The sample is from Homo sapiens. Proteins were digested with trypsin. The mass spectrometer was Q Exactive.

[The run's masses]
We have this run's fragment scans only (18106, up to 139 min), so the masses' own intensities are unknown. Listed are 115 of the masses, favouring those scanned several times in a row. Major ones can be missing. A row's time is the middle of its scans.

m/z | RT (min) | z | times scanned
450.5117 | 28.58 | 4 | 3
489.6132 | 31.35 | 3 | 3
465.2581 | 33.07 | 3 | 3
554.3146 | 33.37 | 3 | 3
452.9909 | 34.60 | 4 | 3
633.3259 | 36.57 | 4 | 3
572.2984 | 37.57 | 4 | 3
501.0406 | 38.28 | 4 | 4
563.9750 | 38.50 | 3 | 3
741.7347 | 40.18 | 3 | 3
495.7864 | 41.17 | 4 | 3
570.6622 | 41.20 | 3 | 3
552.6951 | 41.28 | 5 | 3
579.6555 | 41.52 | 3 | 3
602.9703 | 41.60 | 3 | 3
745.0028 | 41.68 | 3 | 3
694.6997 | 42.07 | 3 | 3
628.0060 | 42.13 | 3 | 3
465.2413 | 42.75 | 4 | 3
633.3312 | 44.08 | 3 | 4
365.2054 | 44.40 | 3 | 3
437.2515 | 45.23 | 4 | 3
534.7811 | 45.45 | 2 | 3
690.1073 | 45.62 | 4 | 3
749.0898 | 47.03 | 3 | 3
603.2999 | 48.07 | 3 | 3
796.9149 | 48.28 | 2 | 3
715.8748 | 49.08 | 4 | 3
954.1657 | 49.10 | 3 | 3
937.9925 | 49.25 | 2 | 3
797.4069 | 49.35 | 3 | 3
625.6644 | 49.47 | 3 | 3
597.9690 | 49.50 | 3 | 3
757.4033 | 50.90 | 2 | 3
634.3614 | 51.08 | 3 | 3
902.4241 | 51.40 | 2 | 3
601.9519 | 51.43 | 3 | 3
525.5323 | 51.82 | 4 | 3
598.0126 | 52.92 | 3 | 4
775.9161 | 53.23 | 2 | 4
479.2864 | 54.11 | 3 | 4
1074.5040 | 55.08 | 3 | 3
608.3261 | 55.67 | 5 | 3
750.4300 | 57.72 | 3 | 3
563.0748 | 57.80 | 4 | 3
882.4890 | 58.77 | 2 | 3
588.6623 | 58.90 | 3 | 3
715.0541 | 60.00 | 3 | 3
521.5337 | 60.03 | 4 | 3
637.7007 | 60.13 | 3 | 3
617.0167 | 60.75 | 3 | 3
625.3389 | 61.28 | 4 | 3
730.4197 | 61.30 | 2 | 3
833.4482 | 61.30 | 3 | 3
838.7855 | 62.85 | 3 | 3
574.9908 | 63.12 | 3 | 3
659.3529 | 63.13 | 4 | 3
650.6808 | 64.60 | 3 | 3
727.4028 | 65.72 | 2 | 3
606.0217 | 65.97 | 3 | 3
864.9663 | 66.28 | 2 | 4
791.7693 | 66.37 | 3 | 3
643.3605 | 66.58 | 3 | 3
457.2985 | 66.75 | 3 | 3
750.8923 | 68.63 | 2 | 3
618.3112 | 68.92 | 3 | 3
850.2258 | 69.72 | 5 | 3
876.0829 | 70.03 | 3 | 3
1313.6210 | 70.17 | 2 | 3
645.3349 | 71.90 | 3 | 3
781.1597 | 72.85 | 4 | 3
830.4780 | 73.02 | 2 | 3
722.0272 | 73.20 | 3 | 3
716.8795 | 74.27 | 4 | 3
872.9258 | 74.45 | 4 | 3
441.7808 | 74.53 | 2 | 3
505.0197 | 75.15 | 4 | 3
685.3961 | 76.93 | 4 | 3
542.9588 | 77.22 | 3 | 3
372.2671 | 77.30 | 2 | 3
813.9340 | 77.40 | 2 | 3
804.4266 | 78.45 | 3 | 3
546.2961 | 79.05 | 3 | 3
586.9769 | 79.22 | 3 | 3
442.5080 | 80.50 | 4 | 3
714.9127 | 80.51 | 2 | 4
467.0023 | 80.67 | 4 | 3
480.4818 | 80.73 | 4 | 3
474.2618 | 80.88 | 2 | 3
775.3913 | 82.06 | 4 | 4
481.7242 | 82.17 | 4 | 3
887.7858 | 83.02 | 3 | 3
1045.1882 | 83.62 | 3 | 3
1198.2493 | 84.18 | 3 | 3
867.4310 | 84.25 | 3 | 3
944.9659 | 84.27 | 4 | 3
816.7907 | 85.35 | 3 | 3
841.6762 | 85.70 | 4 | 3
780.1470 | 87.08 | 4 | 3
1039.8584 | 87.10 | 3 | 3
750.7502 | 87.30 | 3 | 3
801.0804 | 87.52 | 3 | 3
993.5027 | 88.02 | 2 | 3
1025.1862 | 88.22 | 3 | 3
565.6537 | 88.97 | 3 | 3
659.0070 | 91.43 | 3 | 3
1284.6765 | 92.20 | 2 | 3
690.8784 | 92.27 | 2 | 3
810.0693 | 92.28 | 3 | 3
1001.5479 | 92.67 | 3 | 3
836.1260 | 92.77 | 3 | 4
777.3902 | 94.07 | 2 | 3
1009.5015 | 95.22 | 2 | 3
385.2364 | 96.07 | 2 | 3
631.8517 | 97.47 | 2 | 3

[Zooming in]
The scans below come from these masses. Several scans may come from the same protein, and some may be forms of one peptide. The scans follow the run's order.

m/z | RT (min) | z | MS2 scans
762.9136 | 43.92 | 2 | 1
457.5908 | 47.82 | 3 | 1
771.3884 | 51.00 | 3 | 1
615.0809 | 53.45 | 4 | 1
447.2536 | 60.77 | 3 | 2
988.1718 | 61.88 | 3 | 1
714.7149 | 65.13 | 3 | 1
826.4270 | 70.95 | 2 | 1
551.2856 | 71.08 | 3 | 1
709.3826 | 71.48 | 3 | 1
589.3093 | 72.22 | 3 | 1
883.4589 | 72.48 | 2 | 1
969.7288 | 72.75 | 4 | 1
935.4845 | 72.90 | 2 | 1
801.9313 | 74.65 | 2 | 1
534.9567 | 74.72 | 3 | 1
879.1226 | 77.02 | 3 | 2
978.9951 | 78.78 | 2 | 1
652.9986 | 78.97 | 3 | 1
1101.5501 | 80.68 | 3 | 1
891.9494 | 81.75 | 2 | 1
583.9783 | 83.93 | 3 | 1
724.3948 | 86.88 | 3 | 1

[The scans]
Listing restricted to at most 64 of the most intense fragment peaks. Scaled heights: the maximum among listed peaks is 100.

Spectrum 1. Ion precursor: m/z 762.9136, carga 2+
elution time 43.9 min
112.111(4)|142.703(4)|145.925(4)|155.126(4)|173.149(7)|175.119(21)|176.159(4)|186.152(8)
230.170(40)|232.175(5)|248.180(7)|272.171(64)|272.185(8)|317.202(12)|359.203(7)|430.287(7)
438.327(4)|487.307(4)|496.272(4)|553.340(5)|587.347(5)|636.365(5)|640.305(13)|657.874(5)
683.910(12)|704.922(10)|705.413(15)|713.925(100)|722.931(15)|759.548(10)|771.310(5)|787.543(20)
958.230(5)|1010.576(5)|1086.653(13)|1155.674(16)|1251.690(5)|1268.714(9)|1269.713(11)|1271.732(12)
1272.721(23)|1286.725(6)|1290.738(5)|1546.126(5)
Sequence: [+229.1629]-SIK[+229.1629]PSDS[+79.9663]PR
P(correct): 95%
Protein: Zinc finger protein 592 (ZNF592, Q92610)
Interpreted peaks:
- 713.925: precursor-H3PO4 2+
- 272.171: y2
- 230.170: tag ion
- 175.119: y1
- 787.543: b3
- 1155.674: b7-H3PO4
- 1086.653: b6
- 640.305: y6-H3PO4
- 317.202: b1
- 759.548: a3
- 430.287: b2

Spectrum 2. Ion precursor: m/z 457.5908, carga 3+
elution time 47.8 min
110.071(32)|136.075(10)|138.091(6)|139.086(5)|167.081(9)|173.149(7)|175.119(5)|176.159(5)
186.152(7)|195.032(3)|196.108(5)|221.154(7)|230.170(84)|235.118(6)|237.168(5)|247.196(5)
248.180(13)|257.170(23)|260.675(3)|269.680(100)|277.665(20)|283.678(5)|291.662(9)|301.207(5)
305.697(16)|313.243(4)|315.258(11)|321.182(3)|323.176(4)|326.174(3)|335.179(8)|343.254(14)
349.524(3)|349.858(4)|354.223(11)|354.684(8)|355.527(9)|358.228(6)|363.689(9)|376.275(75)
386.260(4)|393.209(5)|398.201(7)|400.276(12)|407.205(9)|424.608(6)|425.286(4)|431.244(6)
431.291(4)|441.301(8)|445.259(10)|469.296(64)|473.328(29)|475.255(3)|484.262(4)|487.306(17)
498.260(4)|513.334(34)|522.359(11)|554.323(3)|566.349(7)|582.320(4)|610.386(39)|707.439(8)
Sequence: [+229.1629]-LGS[+79.9663]PPPHK[+229.1629]
P(correct): 99%
Protein: Switch-associated protein 70 (SWAP70, Q9UH65)
Interpreted peaks:
- 230.170: tag ion
- 376.275: y1
- 469.296: b3-H3PO4
- 610.386: y3
- 513.334: y2
- 110.071: immonium H
- 257.170: y2 2+
- 305.697: y3 2+
- 343.254: b1
- 400.276: b2
- 354.223: y4 2+
- 315.258: a1
- 707.439: y4
- 566.349: b4-H3PO4

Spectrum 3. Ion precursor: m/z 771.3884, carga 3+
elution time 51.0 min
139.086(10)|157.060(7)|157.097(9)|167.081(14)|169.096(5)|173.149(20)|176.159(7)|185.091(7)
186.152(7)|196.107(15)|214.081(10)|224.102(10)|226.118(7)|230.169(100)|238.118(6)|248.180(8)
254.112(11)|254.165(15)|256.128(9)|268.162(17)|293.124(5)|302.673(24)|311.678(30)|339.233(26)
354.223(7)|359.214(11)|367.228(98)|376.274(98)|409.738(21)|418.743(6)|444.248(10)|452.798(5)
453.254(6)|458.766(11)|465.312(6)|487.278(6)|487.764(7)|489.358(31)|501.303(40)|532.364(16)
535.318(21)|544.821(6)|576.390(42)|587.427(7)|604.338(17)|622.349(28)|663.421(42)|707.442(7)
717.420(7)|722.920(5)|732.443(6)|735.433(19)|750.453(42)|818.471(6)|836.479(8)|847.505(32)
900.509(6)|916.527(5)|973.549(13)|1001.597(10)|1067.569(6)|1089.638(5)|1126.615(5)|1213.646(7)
Sequence: [+229.1629]-HPASLTSSGSSGS[+79.9663]PSSSIK[+229.1629]
P(correct): 95%
Protein: Protein TANC1 (TANC1, Q9C0D5)
Interpreted peaks:
- 230.169: tag ion
- 376.274: y1
- 367.228: b1
- 663.421: y4
- 576.390: y3
- 750.453: y5
- 847.505: y6
- 489.358: y2
- 311.678: b4 2+
- 622.349: b4
- 339.233: a1
- 302.673: b4-H2O 2+
- 409.738: b6-H2O 2+
- 535.318: b3
- 735.433: b5
- 268.162: b3 2+
- 604.338: b4-H2O
- 167.081: int. PS-H2O
- 973.549: y8-H3PO4
- 458.766: y7-H3PO4 2+
- 359.214: b5-H2O 2+
- 256.128: int. PAS
- 157.097: int. PS-CO
- 836.479: b6
- 717.420: b5-H2O
- 707.442: a5
- 185.091: int. PS
- 732.443: y5-H2O
- 818.471: b6-H2O
- 453.254: b7-H2O 2+
- 418.743: b6 2+
- 238.118: int. PAS-H2O
- 1067.569: b9
- 487.278: y8-H3PO4 2+
- 169.096: int. PA
- 916.527: y7-H3PO4

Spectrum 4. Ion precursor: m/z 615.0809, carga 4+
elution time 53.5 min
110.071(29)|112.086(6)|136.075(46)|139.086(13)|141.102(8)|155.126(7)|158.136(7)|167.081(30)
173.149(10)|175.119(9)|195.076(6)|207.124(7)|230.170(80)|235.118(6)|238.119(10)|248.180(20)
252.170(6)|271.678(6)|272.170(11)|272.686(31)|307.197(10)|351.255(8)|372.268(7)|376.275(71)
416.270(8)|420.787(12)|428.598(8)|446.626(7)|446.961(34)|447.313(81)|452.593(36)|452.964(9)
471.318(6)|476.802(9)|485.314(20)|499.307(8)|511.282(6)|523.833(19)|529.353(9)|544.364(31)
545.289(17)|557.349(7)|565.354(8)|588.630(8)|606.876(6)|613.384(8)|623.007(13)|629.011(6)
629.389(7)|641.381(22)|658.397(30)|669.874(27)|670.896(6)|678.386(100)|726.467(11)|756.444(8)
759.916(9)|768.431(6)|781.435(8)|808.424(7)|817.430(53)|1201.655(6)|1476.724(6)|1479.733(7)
Sequence: [+229.1629]-K[+229.1629]RPEPSSDYDLS[+79.9663]PAK[+229.1629]
P(correct): 99%
Protein: BCL-6 corepressor (BCOR, Q6W2J9)
Interpreted peaks:
- 678.386: b8 2+
- 447.313: y2
- 230.170: tag ion
- 376.275: y1
- 817.430: b10 2+
- 136.075: immonium Y
- 452.593: b8 3+
- 272.686: y3 2+
- 544.364: y3
- 669.874: b8-NH3 2+
- 485.314: b4 2+
- 545.289: b10 3+
- 726.467: y5-H3PO4
- 307.197: y4-H3PO4 2+
- 476.802: b4-NH3 2+
- 759.916: b9 2+
- 613.384: y4-H3PO4
- 808.424: b10-H2O 2+
- 372.268: b2 2+
- 112.086: immonium R-NH3

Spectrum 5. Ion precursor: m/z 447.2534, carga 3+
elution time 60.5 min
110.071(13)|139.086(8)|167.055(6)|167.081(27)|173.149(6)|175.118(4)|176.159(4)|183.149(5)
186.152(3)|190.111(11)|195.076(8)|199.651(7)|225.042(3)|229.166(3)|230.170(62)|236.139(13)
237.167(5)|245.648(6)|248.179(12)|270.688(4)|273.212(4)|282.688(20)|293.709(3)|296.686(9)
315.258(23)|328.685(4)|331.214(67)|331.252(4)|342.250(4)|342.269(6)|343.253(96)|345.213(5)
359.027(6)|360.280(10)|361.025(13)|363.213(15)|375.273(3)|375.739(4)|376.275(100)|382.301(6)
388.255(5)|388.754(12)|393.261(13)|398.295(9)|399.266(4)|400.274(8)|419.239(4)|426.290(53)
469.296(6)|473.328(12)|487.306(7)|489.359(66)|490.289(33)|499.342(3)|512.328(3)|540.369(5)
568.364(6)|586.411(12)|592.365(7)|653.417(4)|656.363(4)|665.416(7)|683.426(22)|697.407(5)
Sequence: [+229.1629]-LM[+15.9949]PS[+79.9663]PLK[+229.1629]
P(correct): 99%
Protein: Kinesin-like protein KIF18A (KIF18A, Q8NI77)
Interpreted peaks:
- 376.275: y1
- 343.253: b1
- 489.359: y2
- 230.170: tag ion
- 426.290: b2-CH4SO
- 490.289: b2
- 315.258: a1
- 586.411: y3
- 656.363: b4-H3PO4
- 293.709: y3 2+

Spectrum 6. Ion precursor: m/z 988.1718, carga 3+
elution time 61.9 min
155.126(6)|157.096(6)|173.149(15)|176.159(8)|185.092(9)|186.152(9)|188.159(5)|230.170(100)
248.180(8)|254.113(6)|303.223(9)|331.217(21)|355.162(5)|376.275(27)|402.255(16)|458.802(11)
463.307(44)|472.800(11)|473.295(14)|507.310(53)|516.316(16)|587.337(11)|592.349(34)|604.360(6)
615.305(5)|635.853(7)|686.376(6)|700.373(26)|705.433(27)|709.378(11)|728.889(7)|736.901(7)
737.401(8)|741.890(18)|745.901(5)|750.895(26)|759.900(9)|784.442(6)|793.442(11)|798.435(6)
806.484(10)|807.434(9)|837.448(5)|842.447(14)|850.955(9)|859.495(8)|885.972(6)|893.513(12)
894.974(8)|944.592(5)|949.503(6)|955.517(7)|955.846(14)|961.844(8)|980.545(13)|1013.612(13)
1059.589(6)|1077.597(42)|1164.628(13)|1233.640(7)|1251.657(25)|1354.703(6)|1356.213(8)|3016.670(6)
Sequence: [+229.1629]-TAANK[+229.1629]S[+79.9663]PC[+57.0215]ETISSPSSTLESK[+229.1629]
P(correct): 99%
Protein: Protein TANC1 (TANC1, Q9C0D5)
Interpreted peaks:
- 230.170: tag ion
- 507.310: b6-H3PO4 2+
- 463.307: y2
- 1077.597: y8
- 592.349: y3
- 376.275: y1
- 705.433: y4
- 750.895: b10-H3PO4 2+
- 700.373: b9-H3PO4 2+
- 1251.657: y10
- 331.217: b1
- 402.255: b2
- 955.846: precursor-H3PO4 3+ M+1
- 473.295: b3
- 1013.612: b6-H3PO4
- 1164.628: y9
- 980.545: y7
- 893.513: y6
- 587.337: b4
- 472.800: b5 2+
- 806.484: y5
- 850.955: b12-H3PO4 2+
- 807.434: b11-H3PO4 2+
- 185.092: int. SP
- 303.223: a1
- 1233.640: y10-H2O
- 955.517: precursor-H3PO4 3+
- 635.853: b8-H3PO4 2+
- 1059.589: y8-H2O
- 157.096: int. SP-CO
- 944.592: b5

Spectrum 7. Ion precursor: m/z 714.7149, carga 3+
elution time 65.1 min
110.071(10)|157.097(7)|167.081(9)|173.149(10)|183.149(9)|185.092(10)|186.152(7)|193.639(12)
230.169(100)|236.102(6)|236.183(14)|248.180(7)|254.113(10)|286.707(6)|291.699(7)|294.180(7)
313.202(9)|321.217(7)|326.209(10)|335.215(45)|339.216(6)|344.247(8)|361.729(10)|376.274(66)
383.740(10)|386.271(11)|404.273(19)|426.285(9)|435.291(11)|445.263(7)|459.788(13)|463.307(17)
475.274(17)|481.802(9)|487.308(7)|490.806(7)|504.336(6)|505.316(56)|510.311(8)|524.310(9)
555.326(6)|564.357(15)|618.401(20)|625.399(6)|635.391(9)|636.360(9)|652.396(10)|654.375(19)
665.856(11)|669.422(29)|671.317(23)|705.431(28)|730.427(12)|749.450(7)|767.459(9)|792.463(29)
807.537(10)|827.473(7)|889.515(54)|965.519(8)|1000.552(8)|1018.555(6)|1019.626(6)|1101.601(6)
Sequence: [+229.1629]-RITS[+79.9663]PLM[+15.9949]EPSSIEK[+229.1629]
P(correct): 50%
Next best: [+229.1629]-RIT[+79.9663]SPLM[+15.9949]EPSSIEK[+229.1629] 45%
Localization is not certain.
Protein: Proteasome subunit alpha type-5 (PSMA5, P28066)
Interpreted peaks for the leading candidate:
- 230.169: tag ion
- 376.274: y1
- 505.316: y2
- 889.515: y6
- 335.215: b4-H3PO4 2+
- 792.463: y5
- 669.422: b4-H3PO4
- 705.431: y4
- 618.401: y3
- 193.639: b1 2+
- 386.271: b1
- 185.092: int. PS
- 383.740: b5-H3PO4 2+
- 167.081: int. PS-H2O
- 1000.552: y7-H2O
- 157.097: int. PS-CO
- 487.308: y2-H2O
- 445.263: y6 2+
- 291.699: b3-H2O 2+
- 1018.555: y7
- 1101.601: y8-CH4SO

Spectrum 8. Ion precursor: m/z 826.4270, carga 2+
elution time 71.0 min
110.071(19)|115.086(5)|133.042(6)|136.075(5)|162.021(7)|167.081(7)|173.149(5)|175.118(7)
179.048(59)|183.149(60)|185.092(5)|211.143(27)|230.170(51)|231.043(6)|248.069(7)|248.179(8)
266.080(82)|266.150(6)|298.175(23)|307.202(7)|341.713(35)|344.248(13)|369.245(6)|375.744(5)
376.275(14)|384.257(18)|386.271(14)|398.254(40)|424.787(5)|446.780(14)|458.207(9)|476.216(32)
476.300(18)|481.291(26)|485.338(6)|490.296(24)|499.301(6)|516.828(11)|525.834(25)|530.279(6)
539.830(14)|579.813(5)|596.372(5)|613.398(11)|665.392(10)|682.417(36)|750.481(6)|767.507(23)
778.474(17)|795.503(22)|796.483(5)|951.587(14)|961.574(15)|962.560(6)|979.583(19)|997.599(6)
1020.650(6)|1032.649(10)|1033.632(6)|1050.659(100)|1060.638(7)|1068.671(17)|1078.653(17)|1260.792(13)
Sequence: [+229.1629]-RVQS[+79.9663]LPSVPLSC[+57.0215]
P(correct): 99%
Protein: Patatin-like phospholipase domain-containing protein 2 (PNPLA2, Q96AD5)
Interpreted peaks:
- 266.080: y2
- 179.048: y1
- 230.170: tag ion
- 682.417: b4-H3PO4
- 476.216: y4
- 490.296: b7-H3PO4 2+
- 298.175: int. LPS
- 795.503: b5-H3PO4
- 979.583: b7-H3PO4
- 1078.653: b8-H3PO4
- 446.780: b6-H3PO4 2+
- 386.271: b1
- 539.830: b8-H3PO4 2+
- 613.398: b3
- 458.207: y4-H2O
- 248.069: y2-H2O
- 485.338: b2
- 530.279: b7-H2O 2+
- 133.042: immonium C(cam)
- 596.372: b3-NH3
- 579.813: b8-H2O 2+

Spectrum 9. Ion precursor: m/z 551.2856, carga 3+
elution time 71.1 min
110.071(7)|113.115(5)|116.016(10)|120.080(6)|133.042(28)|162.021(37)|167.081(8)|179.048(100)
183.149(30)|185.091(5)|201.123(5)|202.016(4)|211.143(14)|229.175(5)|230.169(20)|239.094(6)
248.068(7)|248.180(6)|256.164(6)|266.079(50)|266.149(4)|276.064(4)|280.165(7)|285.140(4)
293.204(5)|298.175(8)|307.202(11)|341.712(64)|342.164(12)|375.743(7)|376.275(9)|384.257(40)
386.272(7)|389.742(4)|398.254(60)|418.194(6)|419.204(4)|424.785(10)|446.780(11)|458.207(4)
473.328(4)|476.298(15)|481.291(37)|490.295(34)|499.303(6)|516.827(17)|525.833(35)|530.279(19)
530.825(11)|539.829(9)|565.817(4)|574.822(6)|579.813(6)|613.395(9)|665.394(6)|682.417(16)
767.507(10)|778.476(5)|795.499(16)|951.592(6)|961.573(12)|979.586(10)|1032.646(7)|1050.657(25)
Same neutral mass as scan 8, in a different charge state and at about the same time. Shared peaks include that scan's b1, b3, y1 and y2.
Sequence: [+229.1629]-RVQS[+79.9663]LPSVPLSC[+57.0215]
P(correct): 99%
Protein: Patatin-like phospholipase domain-containing protein 2 (PNPLA2, Q96AD5)
Interpreted peaks:
- 179.048: y1
- 341.712: b4-H3PO4 2+
- 398.254: b5-H3PO4 2+
- 266.079: y2
- 490.295: b7-H3PO4 2+
- 183.149: int. LP-CO
- 133.042: immonium C(cam)
- 230.169: tag ion
- 530.279: b7-H2O 2+
- 682.417: b4-H3PO4
- 795.499: b5-H3PO4
- 211.143: int. LP
- 307.202: b3 2+
- 446.780: b6-H3PO4 2+
- 979.586: b7-H3PO4
- 539.829: b8-H3PO4 2+
- 613.395: b3
- 167.081: int. PS-H2O
- 298.175: int. LPS
- 248.068: y2-H2O
- 280.165: int. LPS-H2O
- 386.272: b1
- 579.813: b8-H2O 2+
- 185.091: int. PS
- 201.123: int. LS
- 458.207: y4-H2O

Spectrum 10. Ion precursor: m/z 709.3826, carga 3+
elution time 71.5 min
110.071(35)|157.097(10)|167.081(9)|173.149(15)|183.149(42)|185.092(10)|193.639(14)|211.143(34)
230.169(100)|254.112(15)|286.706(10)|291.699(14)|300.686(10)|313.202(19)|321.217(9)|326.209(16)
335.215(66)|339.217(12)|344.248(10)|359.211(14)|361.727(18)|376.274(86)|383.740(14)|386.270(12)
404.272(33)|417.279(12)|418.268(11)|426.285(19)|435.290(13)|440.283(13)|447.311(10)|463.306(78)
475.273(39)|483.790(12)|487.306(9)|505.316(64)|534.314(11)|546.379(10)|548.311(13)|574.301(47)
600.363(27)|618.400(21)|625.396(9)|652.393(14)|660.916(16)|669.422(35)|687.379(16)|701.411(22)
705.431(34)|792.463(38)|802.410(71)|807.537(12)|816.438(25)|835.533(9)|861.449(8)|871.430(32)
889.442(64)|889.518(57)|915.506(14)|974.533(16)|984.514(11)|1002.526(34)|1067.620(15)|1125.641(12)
Sequence: [+229.1629]-RIT[+79.9663]SPLMEPSSIEK[+229.1629]
P(correct): 65%
Next best: [+229.1629]-RITS[+79.9663]PLMEPSSIEK[+229.1629] 35%
Localization is not certain.
Protein: Proteasome subunit alpha type-5 (PSMA5, P28066)
Interpreted peaks for the leading candidate:
- 230.169: tag ion
- 376.274: y1
- 802.410: b12-H2O 2+
- 335.215: b4-H3PO4 2+
- 505.316: y2
- 889.518: y6
- 792.463: y5
- 669.422: b4-H3PO4
- 705.431: y4
- 618.400: y3
- 291.699: b3-H3PO4 2+
- 383.740: b5-H3PO4 2+
- 193.639: b1 2+
- 440.283: b6-H3PO4 2+
- 386.270: b1
- 487.306: y2-H2O

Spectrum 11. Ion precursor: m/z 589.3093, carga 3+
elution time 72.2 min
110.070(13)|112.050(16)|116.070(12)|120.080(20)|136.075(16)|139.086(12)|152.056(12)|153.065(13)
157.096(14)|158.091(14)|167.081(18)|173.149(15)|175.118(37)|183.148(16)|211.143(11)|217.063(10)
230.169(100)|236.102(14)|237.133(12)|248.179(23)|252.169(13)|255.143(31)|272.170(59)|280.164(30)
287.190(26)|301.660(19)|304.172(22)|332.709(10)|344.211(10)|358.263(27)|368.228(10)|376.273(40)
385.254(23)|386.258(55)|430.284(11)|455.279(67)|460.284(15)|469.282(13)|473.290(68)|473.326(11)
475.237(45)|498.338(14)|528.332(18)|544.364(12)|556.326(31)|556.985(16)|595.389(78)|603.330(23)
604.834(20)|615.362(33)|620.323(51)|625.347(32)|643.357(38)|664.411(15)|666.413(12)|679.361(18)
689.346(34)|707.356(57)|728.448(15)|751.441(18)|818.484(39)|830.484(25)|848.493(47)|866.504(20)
Sequence: [+229.1629]-GVSM[+15.9949]SLPSS[+79.9663]PLLPR
P(correct): 98%
Protein: Protein TANC1 (TANC1, Q9C0D5)
Interpreted peaks:
- 230.169: tag ion
- 595.389: y5
- 473.290: b3
- 455.279: b3-H2O
- 272.170: y2
- 707.356: b5
- 386.258: b2
- 620.323: b4
- 848.493: y8-H3PO4
- 643.357: b5-CH4SO
- 175.118: y1
- 689.346: b5-H2O
- 255.143: y2-NH3
- 556.326: b4-CH4SO
- 358.263: a2
- 287.190: b1
- 385.254: y3
- 679.361: a5
- 751.441: y7-H3PO4
- 183.148: int. LP-CO
- 664.411: y6-H3PO4
- 158.091: y1-NH3
- 498.338: y4
- 211.143: int. LP
- 368.228: y3-NH3
- 332.709: y6-H3PO4 2+

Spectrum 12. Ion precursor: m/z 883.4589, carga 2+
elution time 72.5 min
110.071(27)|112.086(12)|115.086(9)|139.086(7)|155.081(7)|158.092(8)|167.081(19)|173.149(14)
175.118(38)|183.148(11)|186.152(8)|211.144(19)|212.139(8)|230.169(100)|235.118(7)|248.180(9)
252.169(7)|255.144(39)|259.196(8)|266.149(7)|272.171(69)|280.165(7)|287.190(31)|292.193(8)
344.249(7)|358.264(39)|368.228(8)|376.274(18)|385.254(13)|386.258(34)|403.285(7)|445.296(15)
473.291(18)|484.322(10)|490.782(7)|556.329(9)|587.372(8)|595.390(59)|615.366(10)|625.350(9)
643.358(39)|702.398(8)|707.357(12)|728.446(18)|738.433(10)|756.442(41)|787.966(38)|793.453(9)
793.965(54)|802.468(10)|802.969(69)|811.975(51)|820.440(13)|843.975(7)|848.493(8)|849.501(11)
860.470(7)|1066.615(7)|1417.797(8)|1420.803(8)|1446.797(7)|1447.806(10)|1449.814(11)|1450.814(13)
The same neutral mass as scan 11, at another charge and at about the same time. The peaks in common include that scan's b1, b2, b3, b5, y1, y2, y3 and y5.
Sequence: [+229.1629]-GVSM[+15.9949]SLPSS[+79.9663]PLLPR
P(correct): 80%
Next best: [+229.1629]-GVSM[+15.9949]SLPS[+79.9663]SPLLPR 15%
Localization is not certain.
Protein: Protein TANC1 (TANC1, Q9C0D5)
Interpreted peaks for the leading candidate:
- 230.169: tag ion
- 272.171: y2
- 595.390: y5
- 756.442: b6-CH4SO
- 358.264: a2
- 255.144: y2-NH3
- 643.358: b5-CH4SO
- 175.118: y1
- 386.258: b2
- 287.190: b1
- 473.291: b3
- 445.296: a3
- 385.254: y3
- 820.440: b6
- 112.086: immonium R-NH3
- 707.357: b5
- 556.329: b4-CH4SO
- 848.493: y8-H3PO4
- 259.196: a1
- 368.228: y3-NH3
- 158.092: y1-NH3

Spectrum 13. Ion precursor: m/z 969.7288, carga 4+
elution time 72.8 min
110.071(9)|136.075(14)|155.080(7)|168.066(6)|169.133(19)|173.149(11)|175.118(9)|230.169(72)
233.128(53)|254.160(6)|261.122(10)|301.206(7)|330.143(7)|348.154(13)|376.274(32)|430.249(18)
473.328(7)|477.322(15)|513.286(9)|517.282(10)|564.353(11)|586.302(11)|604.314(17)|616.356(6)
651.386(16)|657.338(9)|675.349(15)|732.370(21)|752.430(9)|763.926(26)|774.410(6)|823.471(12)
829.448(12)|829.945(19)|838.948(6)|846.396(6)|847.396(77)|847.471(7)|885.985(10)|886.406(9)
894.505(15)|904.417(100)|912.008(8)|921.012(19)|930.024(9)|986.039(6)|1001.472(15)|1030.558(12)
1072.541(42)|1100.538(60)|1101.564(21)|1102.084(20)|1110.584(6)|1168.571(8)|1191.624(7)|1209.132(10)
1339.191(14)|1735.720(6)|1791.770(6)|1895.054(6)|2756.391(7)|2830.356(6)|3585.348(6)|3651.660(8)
Sequence: [+229.1629]-AESSAGDGPVPYSQGSSSLIMPRPNS[+79.9663]VAATSSTK[+229.1629] with an M+1 precursor
P(correct): 99%
Protein: Protein TANC1 (TANC1, Q9C0D5)
Interpreted peaks:
- 904.417: b8
- 847.396: b7
- 230.169: tag ion
- 1100.538: b10
- 233.128: int. PY-CO
- 1072.541: a10
- 376.274: y1
- 763.926: y13-H3PO4 2+
- 732.370: b6
- 829.945: y14-H3PO4 2+ M+1
- 430.249: b2
- 604.314: b4
- 651.386: y4
- 675.349: b5
- 1001.472: b9
- 477.322: y2
- 894.505: y7
- 1339.191: y24-H3PO4 2+
- 136.075: immonium Y
- 348.154: int. PYS
- 823.471: y6
- 829.448: y14-H3PO4 2+
- 564.353: y3
- 586.302: b4-H2O
- 517.282: b3
- 261.122: int. PY
- 885.985: y15-H3PO4 2+
- 1209.132: y22-H3PO4 2+
- 752.430: y5
- 886.406: b8-H2O
- 657.338: b5-H2O
- 301.206: b1
- 330.143: int. PYS-H2O
- 155.080: int. GP
- 254.160: int. PR
- 986.039: y17-H3PO4 2+

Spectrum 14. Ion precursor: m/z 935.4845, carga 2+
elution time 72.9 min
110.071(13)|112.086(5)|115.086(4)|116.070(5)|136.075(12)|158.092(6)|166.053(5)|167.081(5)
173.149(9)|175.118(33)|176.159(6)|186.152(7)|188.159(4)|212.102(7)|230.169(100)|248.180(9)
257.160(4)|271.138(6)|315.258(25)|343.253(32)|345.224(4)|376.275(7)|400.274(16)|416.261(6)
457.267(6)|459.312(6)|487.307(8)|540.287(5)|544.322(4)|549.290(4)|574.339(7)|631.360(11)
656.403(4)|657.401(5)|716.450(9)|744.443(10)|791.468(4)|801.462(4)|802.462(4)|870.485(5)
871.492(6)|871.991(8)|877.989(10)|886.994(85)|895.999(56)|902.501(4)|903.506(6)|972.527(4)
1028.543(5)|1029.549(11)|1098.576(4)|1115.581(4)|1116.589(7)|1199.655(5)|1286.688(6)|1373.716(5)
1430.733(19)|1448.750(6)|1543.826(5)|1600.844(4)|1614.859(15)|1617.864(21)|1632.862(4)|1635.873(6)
Sequence: [+229.1629]-LGSSGLGS[+79.9663]ASSIQAAVR
P(correct): 75%
Next best: [+229.1629]-LGSSGLGSASS[+79.9663]IQAAVR 20%
Localization is not certain.
Protein: E3 ubiquitin-protein ligase HUWE1 (HUWE1, Q7Z6Z7)
Interpreted peaks for the leading candidate:
- 230.169: tag ion
- 175.118: y1
- 343.253: b1
- 315.258: a1
- 400.274: b2
- 631.360: b5
- 744.443: b6
- 716.450: a6
- 487.307: b3
- 574.339: b4
- 459.312: a3
- 158.092: y1-NH3
- 416.261: y4
- 271.138: int. QAA
- 112.086: immonium R-NH3
- 657.401: y6
- 870.485: b8-H3PO4
- 902.501: y9
- 1115.581: b11-H3PO4
- 257.160: y2-NH3
- 345.224: y3
- 802.462: b7 M+1
- 544.322: y5
- 801.462: b7

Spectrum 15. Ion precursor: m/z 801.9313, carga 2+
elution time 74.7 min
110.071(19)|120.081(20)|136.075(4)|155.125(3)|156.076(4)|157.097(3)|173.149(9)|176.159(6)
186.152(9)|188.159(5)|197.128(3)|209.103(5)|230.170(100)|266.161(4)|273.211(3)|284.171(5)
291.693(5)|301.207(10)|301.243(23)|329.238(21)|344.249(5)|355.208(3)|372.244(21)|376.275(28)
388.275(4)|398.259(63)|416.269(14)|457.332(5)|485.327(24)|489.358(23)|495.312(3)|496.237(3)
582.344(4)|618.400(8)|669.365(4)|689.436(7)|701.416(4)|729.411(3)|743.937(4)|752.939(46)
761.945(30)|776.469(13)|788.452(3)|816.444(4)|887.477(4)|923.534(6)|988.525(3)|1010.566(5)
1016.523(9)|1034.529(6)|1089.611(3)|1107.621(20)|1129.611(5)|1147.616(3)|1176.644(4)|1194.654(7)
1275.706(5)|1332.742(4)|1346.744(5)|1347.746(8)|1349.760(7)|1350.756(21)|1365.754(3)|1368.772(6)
Sequence: [+229.1629]-VS[+79.9663]PSFSAELK[+229.1629]
P(correct): 99%
Protein: Origin recognition complex subunit 2 (ORC2, Q13416)
Interpreted peaks:
- 230.170: tag ion
- 398.259: b2-H3PO4
- 752.939: precursor-H3PO4 2+
- 376.275: y1
- 301.243: a1
- 489.358: y2
- 329.238: b1
- 120.081: immonium F
- 1107.621: y8
- 776.469: y5
- 1016.523: b8-H3PO4
- 618.400: y3
- 689.436: y4
- 923.534: y6
- 1010.566: y7
- 1129.611: b9-H3PO4
- 887.477: b7-H3PO4
- 582.344: b4-H3PO4
- 1176.644: y9-H3PO4
- 816.444: b6-H3PO4
- 1089.611: y8-H2O
- 729.411: b5-H3PO4
- 495.312: b3-H3PO4
- 496.237: b2

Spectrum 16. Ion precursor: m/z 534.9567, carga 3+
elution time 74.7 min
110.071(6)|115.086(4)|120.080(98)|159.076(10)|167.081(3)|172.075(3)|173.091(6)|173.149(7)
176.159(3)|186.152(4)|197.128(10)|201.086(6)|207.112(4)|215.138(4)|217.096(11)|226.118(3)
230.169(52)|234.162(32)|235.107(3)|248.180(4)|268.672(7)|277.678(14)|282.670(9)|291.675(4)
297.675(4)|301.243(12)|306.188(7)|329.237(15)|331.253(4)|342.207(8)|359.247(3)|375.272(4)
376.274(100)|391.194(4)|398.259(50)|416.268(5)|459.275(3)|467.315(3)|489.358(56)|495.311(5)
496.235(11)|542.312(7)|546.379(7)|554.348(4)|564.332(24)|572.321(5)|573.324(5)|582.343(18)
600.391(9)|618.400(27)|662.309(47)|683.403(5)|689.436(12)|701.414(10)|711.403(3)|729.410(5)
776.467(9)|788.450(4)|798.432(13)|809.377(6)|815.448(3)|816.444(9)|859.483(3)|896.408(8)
Same neutral mass as scan 15, at another charge and at about the same time. Recurring here: scan 15's b1, b2, y1, y2, y3, y4 and y5.
Sequence: [+229.1629]-VS[+79.9663]PSFSAELK[+229.1629]
P(correct): 99%
Protein: Origin recognition complex subunit 2 (ORC2, Q13416)
Interpreted peaks:
- 376.274: y1
- 120.080: immonium F
- 489.358: y2
- 230.169: tag ion
- 398.259: b2-H3PO4
- 662.309: b4-H2O
- 618.400: y3
- 582.343: b4-H3PO4
- 329.237: b1
- 689.436: y4
- 301.243: a1
- 217.096: int. SF-H2O
- 496.235: b2
- 159.076: int. SA
- 776.467: y5
- 600.391: y3-H2O
- 816.444: b6-H3PO4
- 896.408: b6-H2O
- 173.091: int. AE-CO
- 809.377: b5-H2O
- 201.086: int. AE
- 495.311: b3-H3PO4
- 729.410: b5-H3PO4
- 207.112: int. SF-CO
- 235.107: int. SF
- 359.247: y1-NH3

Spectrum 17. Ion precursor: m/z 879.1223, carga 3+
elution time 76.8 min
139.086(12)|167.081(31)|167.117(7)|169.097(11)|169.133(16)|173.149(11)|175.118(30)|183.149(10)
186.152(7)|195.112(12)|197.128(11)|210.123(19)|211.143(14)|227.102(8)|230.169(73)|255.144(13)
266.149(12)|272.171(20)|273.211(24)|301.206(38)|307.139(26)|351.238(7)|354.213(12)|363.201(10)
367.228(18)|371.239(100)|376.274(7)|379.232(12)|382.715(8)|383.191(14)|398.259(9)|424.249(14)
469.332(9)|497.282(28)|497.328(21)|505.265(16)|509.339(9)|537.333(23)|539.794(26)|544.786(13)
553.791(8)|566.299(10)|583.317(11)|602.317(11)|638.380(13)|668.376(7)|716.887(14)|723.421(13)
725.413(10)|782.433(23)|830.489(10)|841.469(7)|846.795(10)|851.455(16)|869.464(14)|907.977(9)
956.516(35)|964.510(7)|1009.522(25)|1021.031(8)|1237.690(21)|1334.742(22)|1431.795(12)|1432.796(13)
Sequence: [+229.1629]-HGLTSGSAS[+79.9663]PPPPALPLYPDPVR
P(correct): 98%
Protein: Zinc finger protein 592 (ZNF592, Q92610)
Interpreted peaks:
- 371.239: y3
- 230.169: tag ion
- 956.516: y8
- 175.118: y1
- 1009.522: b9-H3PO4
- 537.333: b3
- 782.433: b6
- 1334.742: y12
- 1237.690: y11
- 367.228: b1
- 505.265: b9-H3PO4 2+
- 169.133: int. PV-CO
- 851.455: b7-H2O
- 424.249: b2
- 869.464: b7
- 211.143: int. LP
- 638.380: b4
- 1432.796: y13 M+1
- 266.149: int. PPA
- 1431.795: y13
- 354.213: y3-NH3
- 195.112: int. PP
- 379.232: int. PPAL
- 602.317: b11-H3PO4 2+
- 169.097: int. PA
- 583.317: y5
- 197.128: int. PV
- 725.413: b5
- 183.149: int. LP-CO
- 363.201: int. PPPA
- 509.339: a3
- 553.791: b10-H3PO4 2+
- 382.715: b6-H2O 2+
- 841.469: a7
- 167.117: int. PP-CO

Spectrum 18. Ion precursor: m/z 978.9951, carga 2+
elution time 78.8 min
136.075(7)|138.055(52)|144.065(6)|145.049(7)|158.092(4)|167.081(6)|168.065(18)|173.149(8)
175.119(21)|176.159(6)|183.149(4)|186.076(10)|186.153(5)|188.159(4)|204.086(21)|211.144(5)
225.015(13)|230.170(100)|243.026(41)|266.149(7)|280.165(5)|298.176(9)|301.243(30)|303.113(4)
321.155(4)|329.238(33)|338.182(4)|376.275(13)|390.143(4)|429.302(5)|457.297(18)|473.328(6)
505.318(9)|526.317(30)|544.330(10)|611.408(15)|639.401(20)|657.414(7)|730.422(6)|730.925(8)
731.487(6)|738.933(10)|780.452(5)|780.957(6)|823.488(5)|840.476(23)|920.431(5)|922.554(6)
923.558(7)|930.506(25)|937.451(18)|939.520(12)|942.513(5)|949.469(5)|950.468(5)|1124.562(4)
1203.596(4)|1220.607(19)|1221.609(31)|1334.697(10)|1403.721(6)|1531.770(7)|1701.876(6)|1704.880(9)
Sequence: [+229.1629]-VQS[+79.9663]LPSVPLSC[+57.0215]AAYR
P(correct): 80%
Next best: [+229.1629]-VQSLPS[+79.9663]VPLSC[+57.0215]AAYR 20%
Localization is not certain.
Protein: Patatin-like phospholipase domain-containing protein 2 (PNPLA2, Q96AD5)
Interpreted peaks for the leading candidate:
- 230.170: tag ion
- 329.238: b1
- 301.243: a1
- 526.317: b3-H3PO4
- 175.119: y1
- 639.401: b4-H3PO4
- 1220.607: y11
- 937.451: y8
- 457.297: b2
- 298.176: int. LPS
- 136.075: immonium Y
- 922.554: b7-H3PO4
- 280.165: int. LPS-H2O
- 823.488: b6-H3PO4
- 429.302: a2
- 920.431: y8-NH3
- 321.155: y2-NH3
- 303.113: int. C[+57.0215]AA
- 158.092: y1-NH3
- 390.143: int. SC[+57.0215]AA
- 338.182: y2

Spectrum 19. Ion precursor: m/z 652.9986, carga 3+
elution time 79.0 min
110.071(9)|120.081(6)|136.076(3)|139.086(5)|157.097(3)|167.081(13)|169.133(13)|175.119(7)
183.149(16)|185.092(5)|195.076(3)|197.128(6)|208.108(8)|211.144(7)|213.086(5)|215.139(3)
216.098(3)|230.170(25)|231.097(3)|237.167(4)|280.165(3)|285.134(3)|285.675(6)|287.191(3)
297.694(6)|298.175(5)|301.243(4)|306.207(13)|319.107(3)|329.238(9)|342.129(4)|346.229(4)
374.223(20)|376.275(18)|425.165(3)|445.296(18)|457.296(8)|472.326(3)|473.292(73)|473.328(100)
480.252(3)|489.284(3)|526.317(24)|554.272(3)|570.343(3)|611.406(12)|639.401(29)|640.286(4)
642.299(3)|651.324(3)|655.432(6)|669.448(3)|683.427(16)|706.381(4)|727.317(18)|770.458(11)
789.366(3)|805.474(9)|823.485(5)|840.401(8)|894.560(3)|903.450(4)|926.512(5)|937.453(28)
Sequence: [+229.1629]-VQS[+79.9663]LPSVPLSC[+57.0215]AAYR
P(correct): 98%
Protein: Patatin-like phospholipase domain-containing protein 2 (PNPLA2, Q96AD5)
Interpreted peaks:
- 639.401: b4-H3PO4
- 937.453: y8
- 230.170: tag ion
- 526.317: b3-H3PO4
- 727.317: y6
- 329.238: b1
- 840.401: y7
- 457.296: b2
- 175.119: y1
- 823.485: b6-H3PO4
- 298.175: int. LPS
- 640.286: y5
- 903.450: b6-H2O
- 301.243: a1
- 319.107: int. SC[+57.0215]A
- 136.076: immonium Y
- 280.165: int. LPS-H2O
- 480.252: y4

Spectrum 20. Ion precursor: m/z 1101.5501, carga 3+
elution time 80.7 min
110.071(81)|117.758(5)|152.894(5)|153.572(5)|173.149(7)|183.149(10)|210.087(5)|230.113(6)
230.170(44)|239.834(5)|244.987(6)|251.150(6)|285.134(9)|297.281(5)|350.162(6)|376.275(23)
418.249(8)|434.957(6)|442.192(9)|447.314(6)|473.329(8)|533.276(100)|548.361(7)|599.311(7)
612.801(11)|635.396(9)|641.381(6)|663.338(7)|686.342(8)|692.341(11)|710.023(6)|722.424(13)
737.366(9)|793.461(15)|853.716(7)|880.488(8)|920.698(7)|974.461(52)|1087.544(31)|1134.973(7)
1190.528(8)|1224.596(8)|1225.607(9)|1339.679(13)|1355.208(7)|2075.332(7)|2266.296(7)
Sequence: [+229.1629]-TSDPTQDLHFTPLLS[+79.9663]PSSSTSASSTAK[+229.1629] with an M+1 precursor
P(correct): 50%
Next best: [+229.1629]-TSDPTQDLHFT[+79.9663]PLLSPSSSTSASSTAK[+229.1629] with an M+1 precursor 45%
Localization is not certain.
Protein: Protein TANC1 (TANC1, Q9C0D5)
Interpreted peaks for the leading candidate:
- 533.276: b3
- 110.071: immonium H
- 974.461: b7
- 230.170: tag ion
- 1087.544: b8
- 376.275: y1
- 793.461: y6
- 722.424: y5
- 1339.679: y12
- 612.801: b9 2+
- 1225.607: y11-NH3
- 442.192: int. DPTQ
- 635.396: y4
- 285.134: int. HF
- 418.249: b2
- 880.488: y7
- 686.342: b10 2+
- 1224.596: b9
- 548.361: y3
- 230.113: int. TQ
- 251.150: int. LH
- 447.314: y2

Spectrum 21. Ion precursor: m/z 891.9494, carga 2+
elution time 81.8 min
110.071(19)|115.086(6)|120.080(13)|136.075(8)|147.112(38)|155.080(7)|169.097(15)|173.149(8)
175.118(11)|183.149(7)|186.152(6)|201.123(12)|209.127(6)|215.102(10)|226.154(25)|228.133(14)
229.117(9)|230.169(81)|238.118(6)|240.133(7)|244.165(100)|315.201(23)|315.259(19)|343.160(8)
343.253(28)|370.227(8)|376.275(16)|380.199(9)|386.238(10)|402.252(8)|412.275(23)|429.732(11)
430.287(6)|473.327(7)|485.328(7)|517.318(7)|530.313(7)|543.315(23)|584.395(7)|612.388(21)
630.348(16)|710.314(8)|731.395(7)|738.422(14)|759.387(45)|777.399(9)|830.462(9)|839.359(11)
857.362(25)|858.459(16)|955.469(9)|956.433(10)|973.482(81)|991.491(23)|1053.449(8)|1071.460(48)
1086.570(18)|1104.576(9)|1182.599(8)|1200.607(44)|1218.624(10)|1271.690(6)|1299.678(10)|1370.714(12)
Sequence: unidentified

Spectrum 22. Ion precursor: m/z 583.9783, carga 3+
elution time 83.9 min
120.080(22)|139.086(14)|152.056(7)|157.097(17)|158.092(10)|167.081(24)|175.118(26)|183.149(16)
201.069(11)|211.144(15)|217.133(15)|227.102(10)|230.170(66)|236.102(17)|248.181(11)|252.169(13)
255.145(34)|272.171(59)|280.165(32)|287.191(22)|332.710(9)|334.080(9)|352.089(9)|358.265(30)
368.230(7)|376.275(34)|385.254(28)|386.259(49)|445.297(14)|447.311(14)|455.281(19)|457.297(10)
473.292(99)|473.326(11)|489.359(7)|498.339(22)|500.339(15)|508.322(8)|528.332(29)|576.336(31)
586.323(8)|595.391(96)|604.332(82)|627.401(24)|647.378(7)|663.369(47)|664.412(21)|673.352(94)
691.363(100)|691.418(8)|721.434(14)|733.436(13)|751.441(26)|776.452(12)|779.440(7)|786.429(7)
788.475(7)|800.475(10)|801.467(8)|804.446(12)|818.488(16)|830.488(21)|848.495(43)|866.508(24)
Compared with scan 11, this peptide measures about 15.99 Da lighter. The peaks in common include scan 11's b1, b2, b3, y1, y2, y3, y4 and y5. Moved by the same mass: scan 11's b4 to 604.332, b5 to 691.363.
Sequence: [+229.1629]-GVSMSLPSS[+79.9663]PLLPR
P(correct): 98%
Protein: Protein TANC1 (TANC1, Q9C0D5)
Interpreted peaks:
- 691.363: b5
- 473.292: b3
- 595.391: y5
- 673.352: b5-H2O
- 604.332: b4
- 230.170: tag ion
- 272.171: y2
- 386.259: b2
- 663.369: a5
- 848.495: y8-H3PO4
- 255.145: y2-NH3
- 576.336: a4
- 358.265: a2
- 385.254: y3
- 751.441: y7-H3PO4
- 175.118: y1
- 498.339: y4
- 287.191: b1
- 664.412: y6-H3PO4
- 455.281: b3-H2O
- 183.149: int. LP-CO
- 211.144: int. LP
- 445.297: a3
- 776.452: a6
- 804.446: b6
- 158.092: y1-NH3
- 334.080: int. PSS[+79.9663]-H2O
- 352.089: int. PSS[+79.9663]
- 332.710: y6-H3PO4 2+
- 586.323: b4-H2O
- 786.429: b6-H2O
- 368.230: y3-NH3

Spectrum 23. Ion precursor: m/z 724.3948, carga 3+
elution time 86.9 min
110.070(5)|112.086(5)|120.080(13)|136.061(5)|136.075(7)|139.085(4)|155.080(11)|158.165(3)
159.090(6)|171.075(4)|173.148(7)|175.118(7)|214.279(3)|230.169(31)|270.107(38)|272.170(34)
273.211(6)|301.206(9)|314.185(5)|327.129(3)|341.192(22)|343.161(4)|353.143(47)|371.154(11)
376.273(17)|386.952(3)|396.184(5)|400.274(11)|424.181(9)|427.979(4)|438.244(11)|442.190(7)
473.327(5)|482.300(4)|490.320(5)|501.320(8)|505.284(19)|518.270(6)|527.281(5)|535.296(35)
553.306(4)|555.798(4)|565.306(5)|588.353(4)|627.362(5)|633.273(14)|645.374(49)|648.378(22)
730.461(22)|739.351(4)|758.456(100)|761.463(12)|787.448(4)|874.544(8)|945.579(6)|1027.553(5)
Sequence: [+229.1629]-AVTSGLPGDTALLLPPS[+79.9663]PR
P(correct): 99%
Protein: BCL-6 corepressor (BCOR, Q6W2J9)
Interpreted peaks:
- 758.456: b6
- 645.374: b5
- 270.107: int. PGD
- 535.296: y5-H3PO4
- 272.170: y2
- 230.169: tag ion
- 730.461: a6
- 341.192: y3-H3PO4
- 648.378: y6-H3PO4
- 633.273: y5
- 761.463: y7-H3PO4
- 438.244: y4-H3PO4
- 400.274: b2
- 155.080: int. PG
- 371.154: int. PGDT
- 301.206: b1
- 874.544: y8-H3PO4
- 501.320: b3
- 175.118: y1
- 442.190: int. PGDTA
- 273.211: a1
- 945.579: y9-H3PO4
- 112.086: immonium R-NH3
- 1027.553: b9
- 627.362: b5-H2O
- 473.327: a3
- 588.353: b4

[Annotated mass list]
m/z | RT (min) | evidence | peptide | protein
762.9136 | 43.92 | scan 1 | [+229.1629]-SIK[+229.1629]PSDS[+79.9663]PR | ZNF592
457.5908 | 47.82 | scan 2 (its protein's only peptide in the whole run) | [+229.1629]-LGS[+79.9663]PPPHK[+229.1629] | SWAP70 (rests on one peptide)
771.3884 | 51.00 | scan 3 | [+229.1629]-HPASLTSSGSSGS[+79.9663]PSSSIK[+229.1629] | TANC1
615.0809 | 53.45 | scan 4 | [+229.1629]-K[+229.1629]RPEPSSDYDLS[+79.9663]PAK[+229.1629] | BCOR
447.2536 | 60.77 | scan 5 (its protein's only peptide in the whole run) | [+229.1629]-LM[+15.9949]PS[+79.9663]PLK[+229.1629] | KIF18A (rests on one peptide)
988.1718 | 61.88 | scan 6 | [+229.1629]-TAANK[+229.1629]S[+79.9663]PC[+57.0215]ETISSPSSTLESK[+229.1629] | TANC1
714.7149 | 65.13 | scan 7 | [+229.1629]-RITS[+79.9663]PLM[+15.9949]EPSSIEK[+229.1629] (site uncertain) | PSMA5
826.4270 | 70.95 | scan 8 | [+229.1629]-RVQS[+79.9663]LPSVPLSC[+57.0215] | PNPLA2
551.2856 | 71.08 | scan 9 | [+229.1629]-RVQS[+79.9663]LPSVPLSC[+57.0215] | PNPLA2
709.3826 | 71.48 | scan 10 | [+229.1629]-RIT[+79.9663]SPLMEPSSIEK[+229.1629] (site uncertain) | PSMA5
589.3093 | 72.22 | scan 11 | [+229.1629]-GVSM[+15.9949]SLPSS[+79.9663]PLLPR | TANC1
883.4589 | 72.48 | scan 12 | [+229.1629]-GVSM[+15.9949]SLPSS[+79.9663]PLLPR (site uncertain) | TANC1
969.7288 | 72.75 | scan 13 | [+229.1629]-AESSAGDGPVPYSQGSSSLIMPRPNS[+79.9663]VAATSSTK[+229.1629] with an M+1 precursor | TANC1
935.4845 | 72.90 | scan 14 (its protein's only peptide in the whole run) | [+229.1629]-LGSSGLGS[+79.9663]ASSIQAAVR (site uncertain) | HUWE1 (rests on one peptide)
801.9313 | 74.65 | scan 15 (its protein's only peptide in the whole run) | [+229.1629]-VS[+79.9663]PSFSAELK[+229.1629] | ORC2 (rests on one peptide)
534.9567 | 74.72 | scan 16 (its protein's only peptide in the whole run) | [+229.1629]-VS[+79.9663]PSFSAELK[+229.1629] | ORC2 (rests on one peptide)
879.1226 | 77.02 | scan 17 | [+229.1629]-HGLTSGSAS[+79.9663]PPPPALPLYPDPVR | ZNF592
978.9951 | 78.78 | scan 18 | [+229.1629]-VQS[+79.9663]LPSVPLSC[+57.0215]AAYR (site uncertain) | PNPLA2
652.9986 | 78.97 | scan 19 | [+229.1629]-VQS[+79.9663]LPSVPLSC[+57.0215]AAYR | PNPLA2
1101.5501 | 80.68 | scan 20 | [+229.1629]-TSDPTQDLHFTPLLS[+79.9663]PSSSTSASSTAK[+229.1629] with an M+1 precursor (site uncertain) | TANC1
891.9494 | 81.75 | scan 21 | unlabelled | -
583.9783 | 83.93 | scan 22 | [+229.1629]-GVSMSLPSS[+79.9663]PLLPR | TANC1
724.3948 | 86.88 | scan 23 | [+229.1629]-AVTSGLPGDTALLLPPS[+79.9663]PR | BCOR

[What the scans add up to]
- Scans 1 and 17: 2 peptides of Zinc finger protein 592 (ZNF592, Q92610). These scans cover residues 342-350 and 683-705 of its 1267 residues.
- Scans 3, 6, 11, 12, 13, 20 and 22: 5 peptides of Protein TANC1 (TANC1, Q9C0D5). These scans cover residues 59-72, 202-222, 288-321, 451-477 and 1656-1674 of its 1861 residues.
- Scans 4 and 23: 2 peptides of BCL-6 corepressor (BCOR, Q6W2J9). These scans cover residues 320-338 and 1399-1413 of its 1755 residues.
- Scans 8, 9, 18 and 19: 2 peptides of Patatin-like phospholipase domain-containing protein 2 (PNPLA2, Q96AD5). These scans cover residues 401-416 of its 504 residues.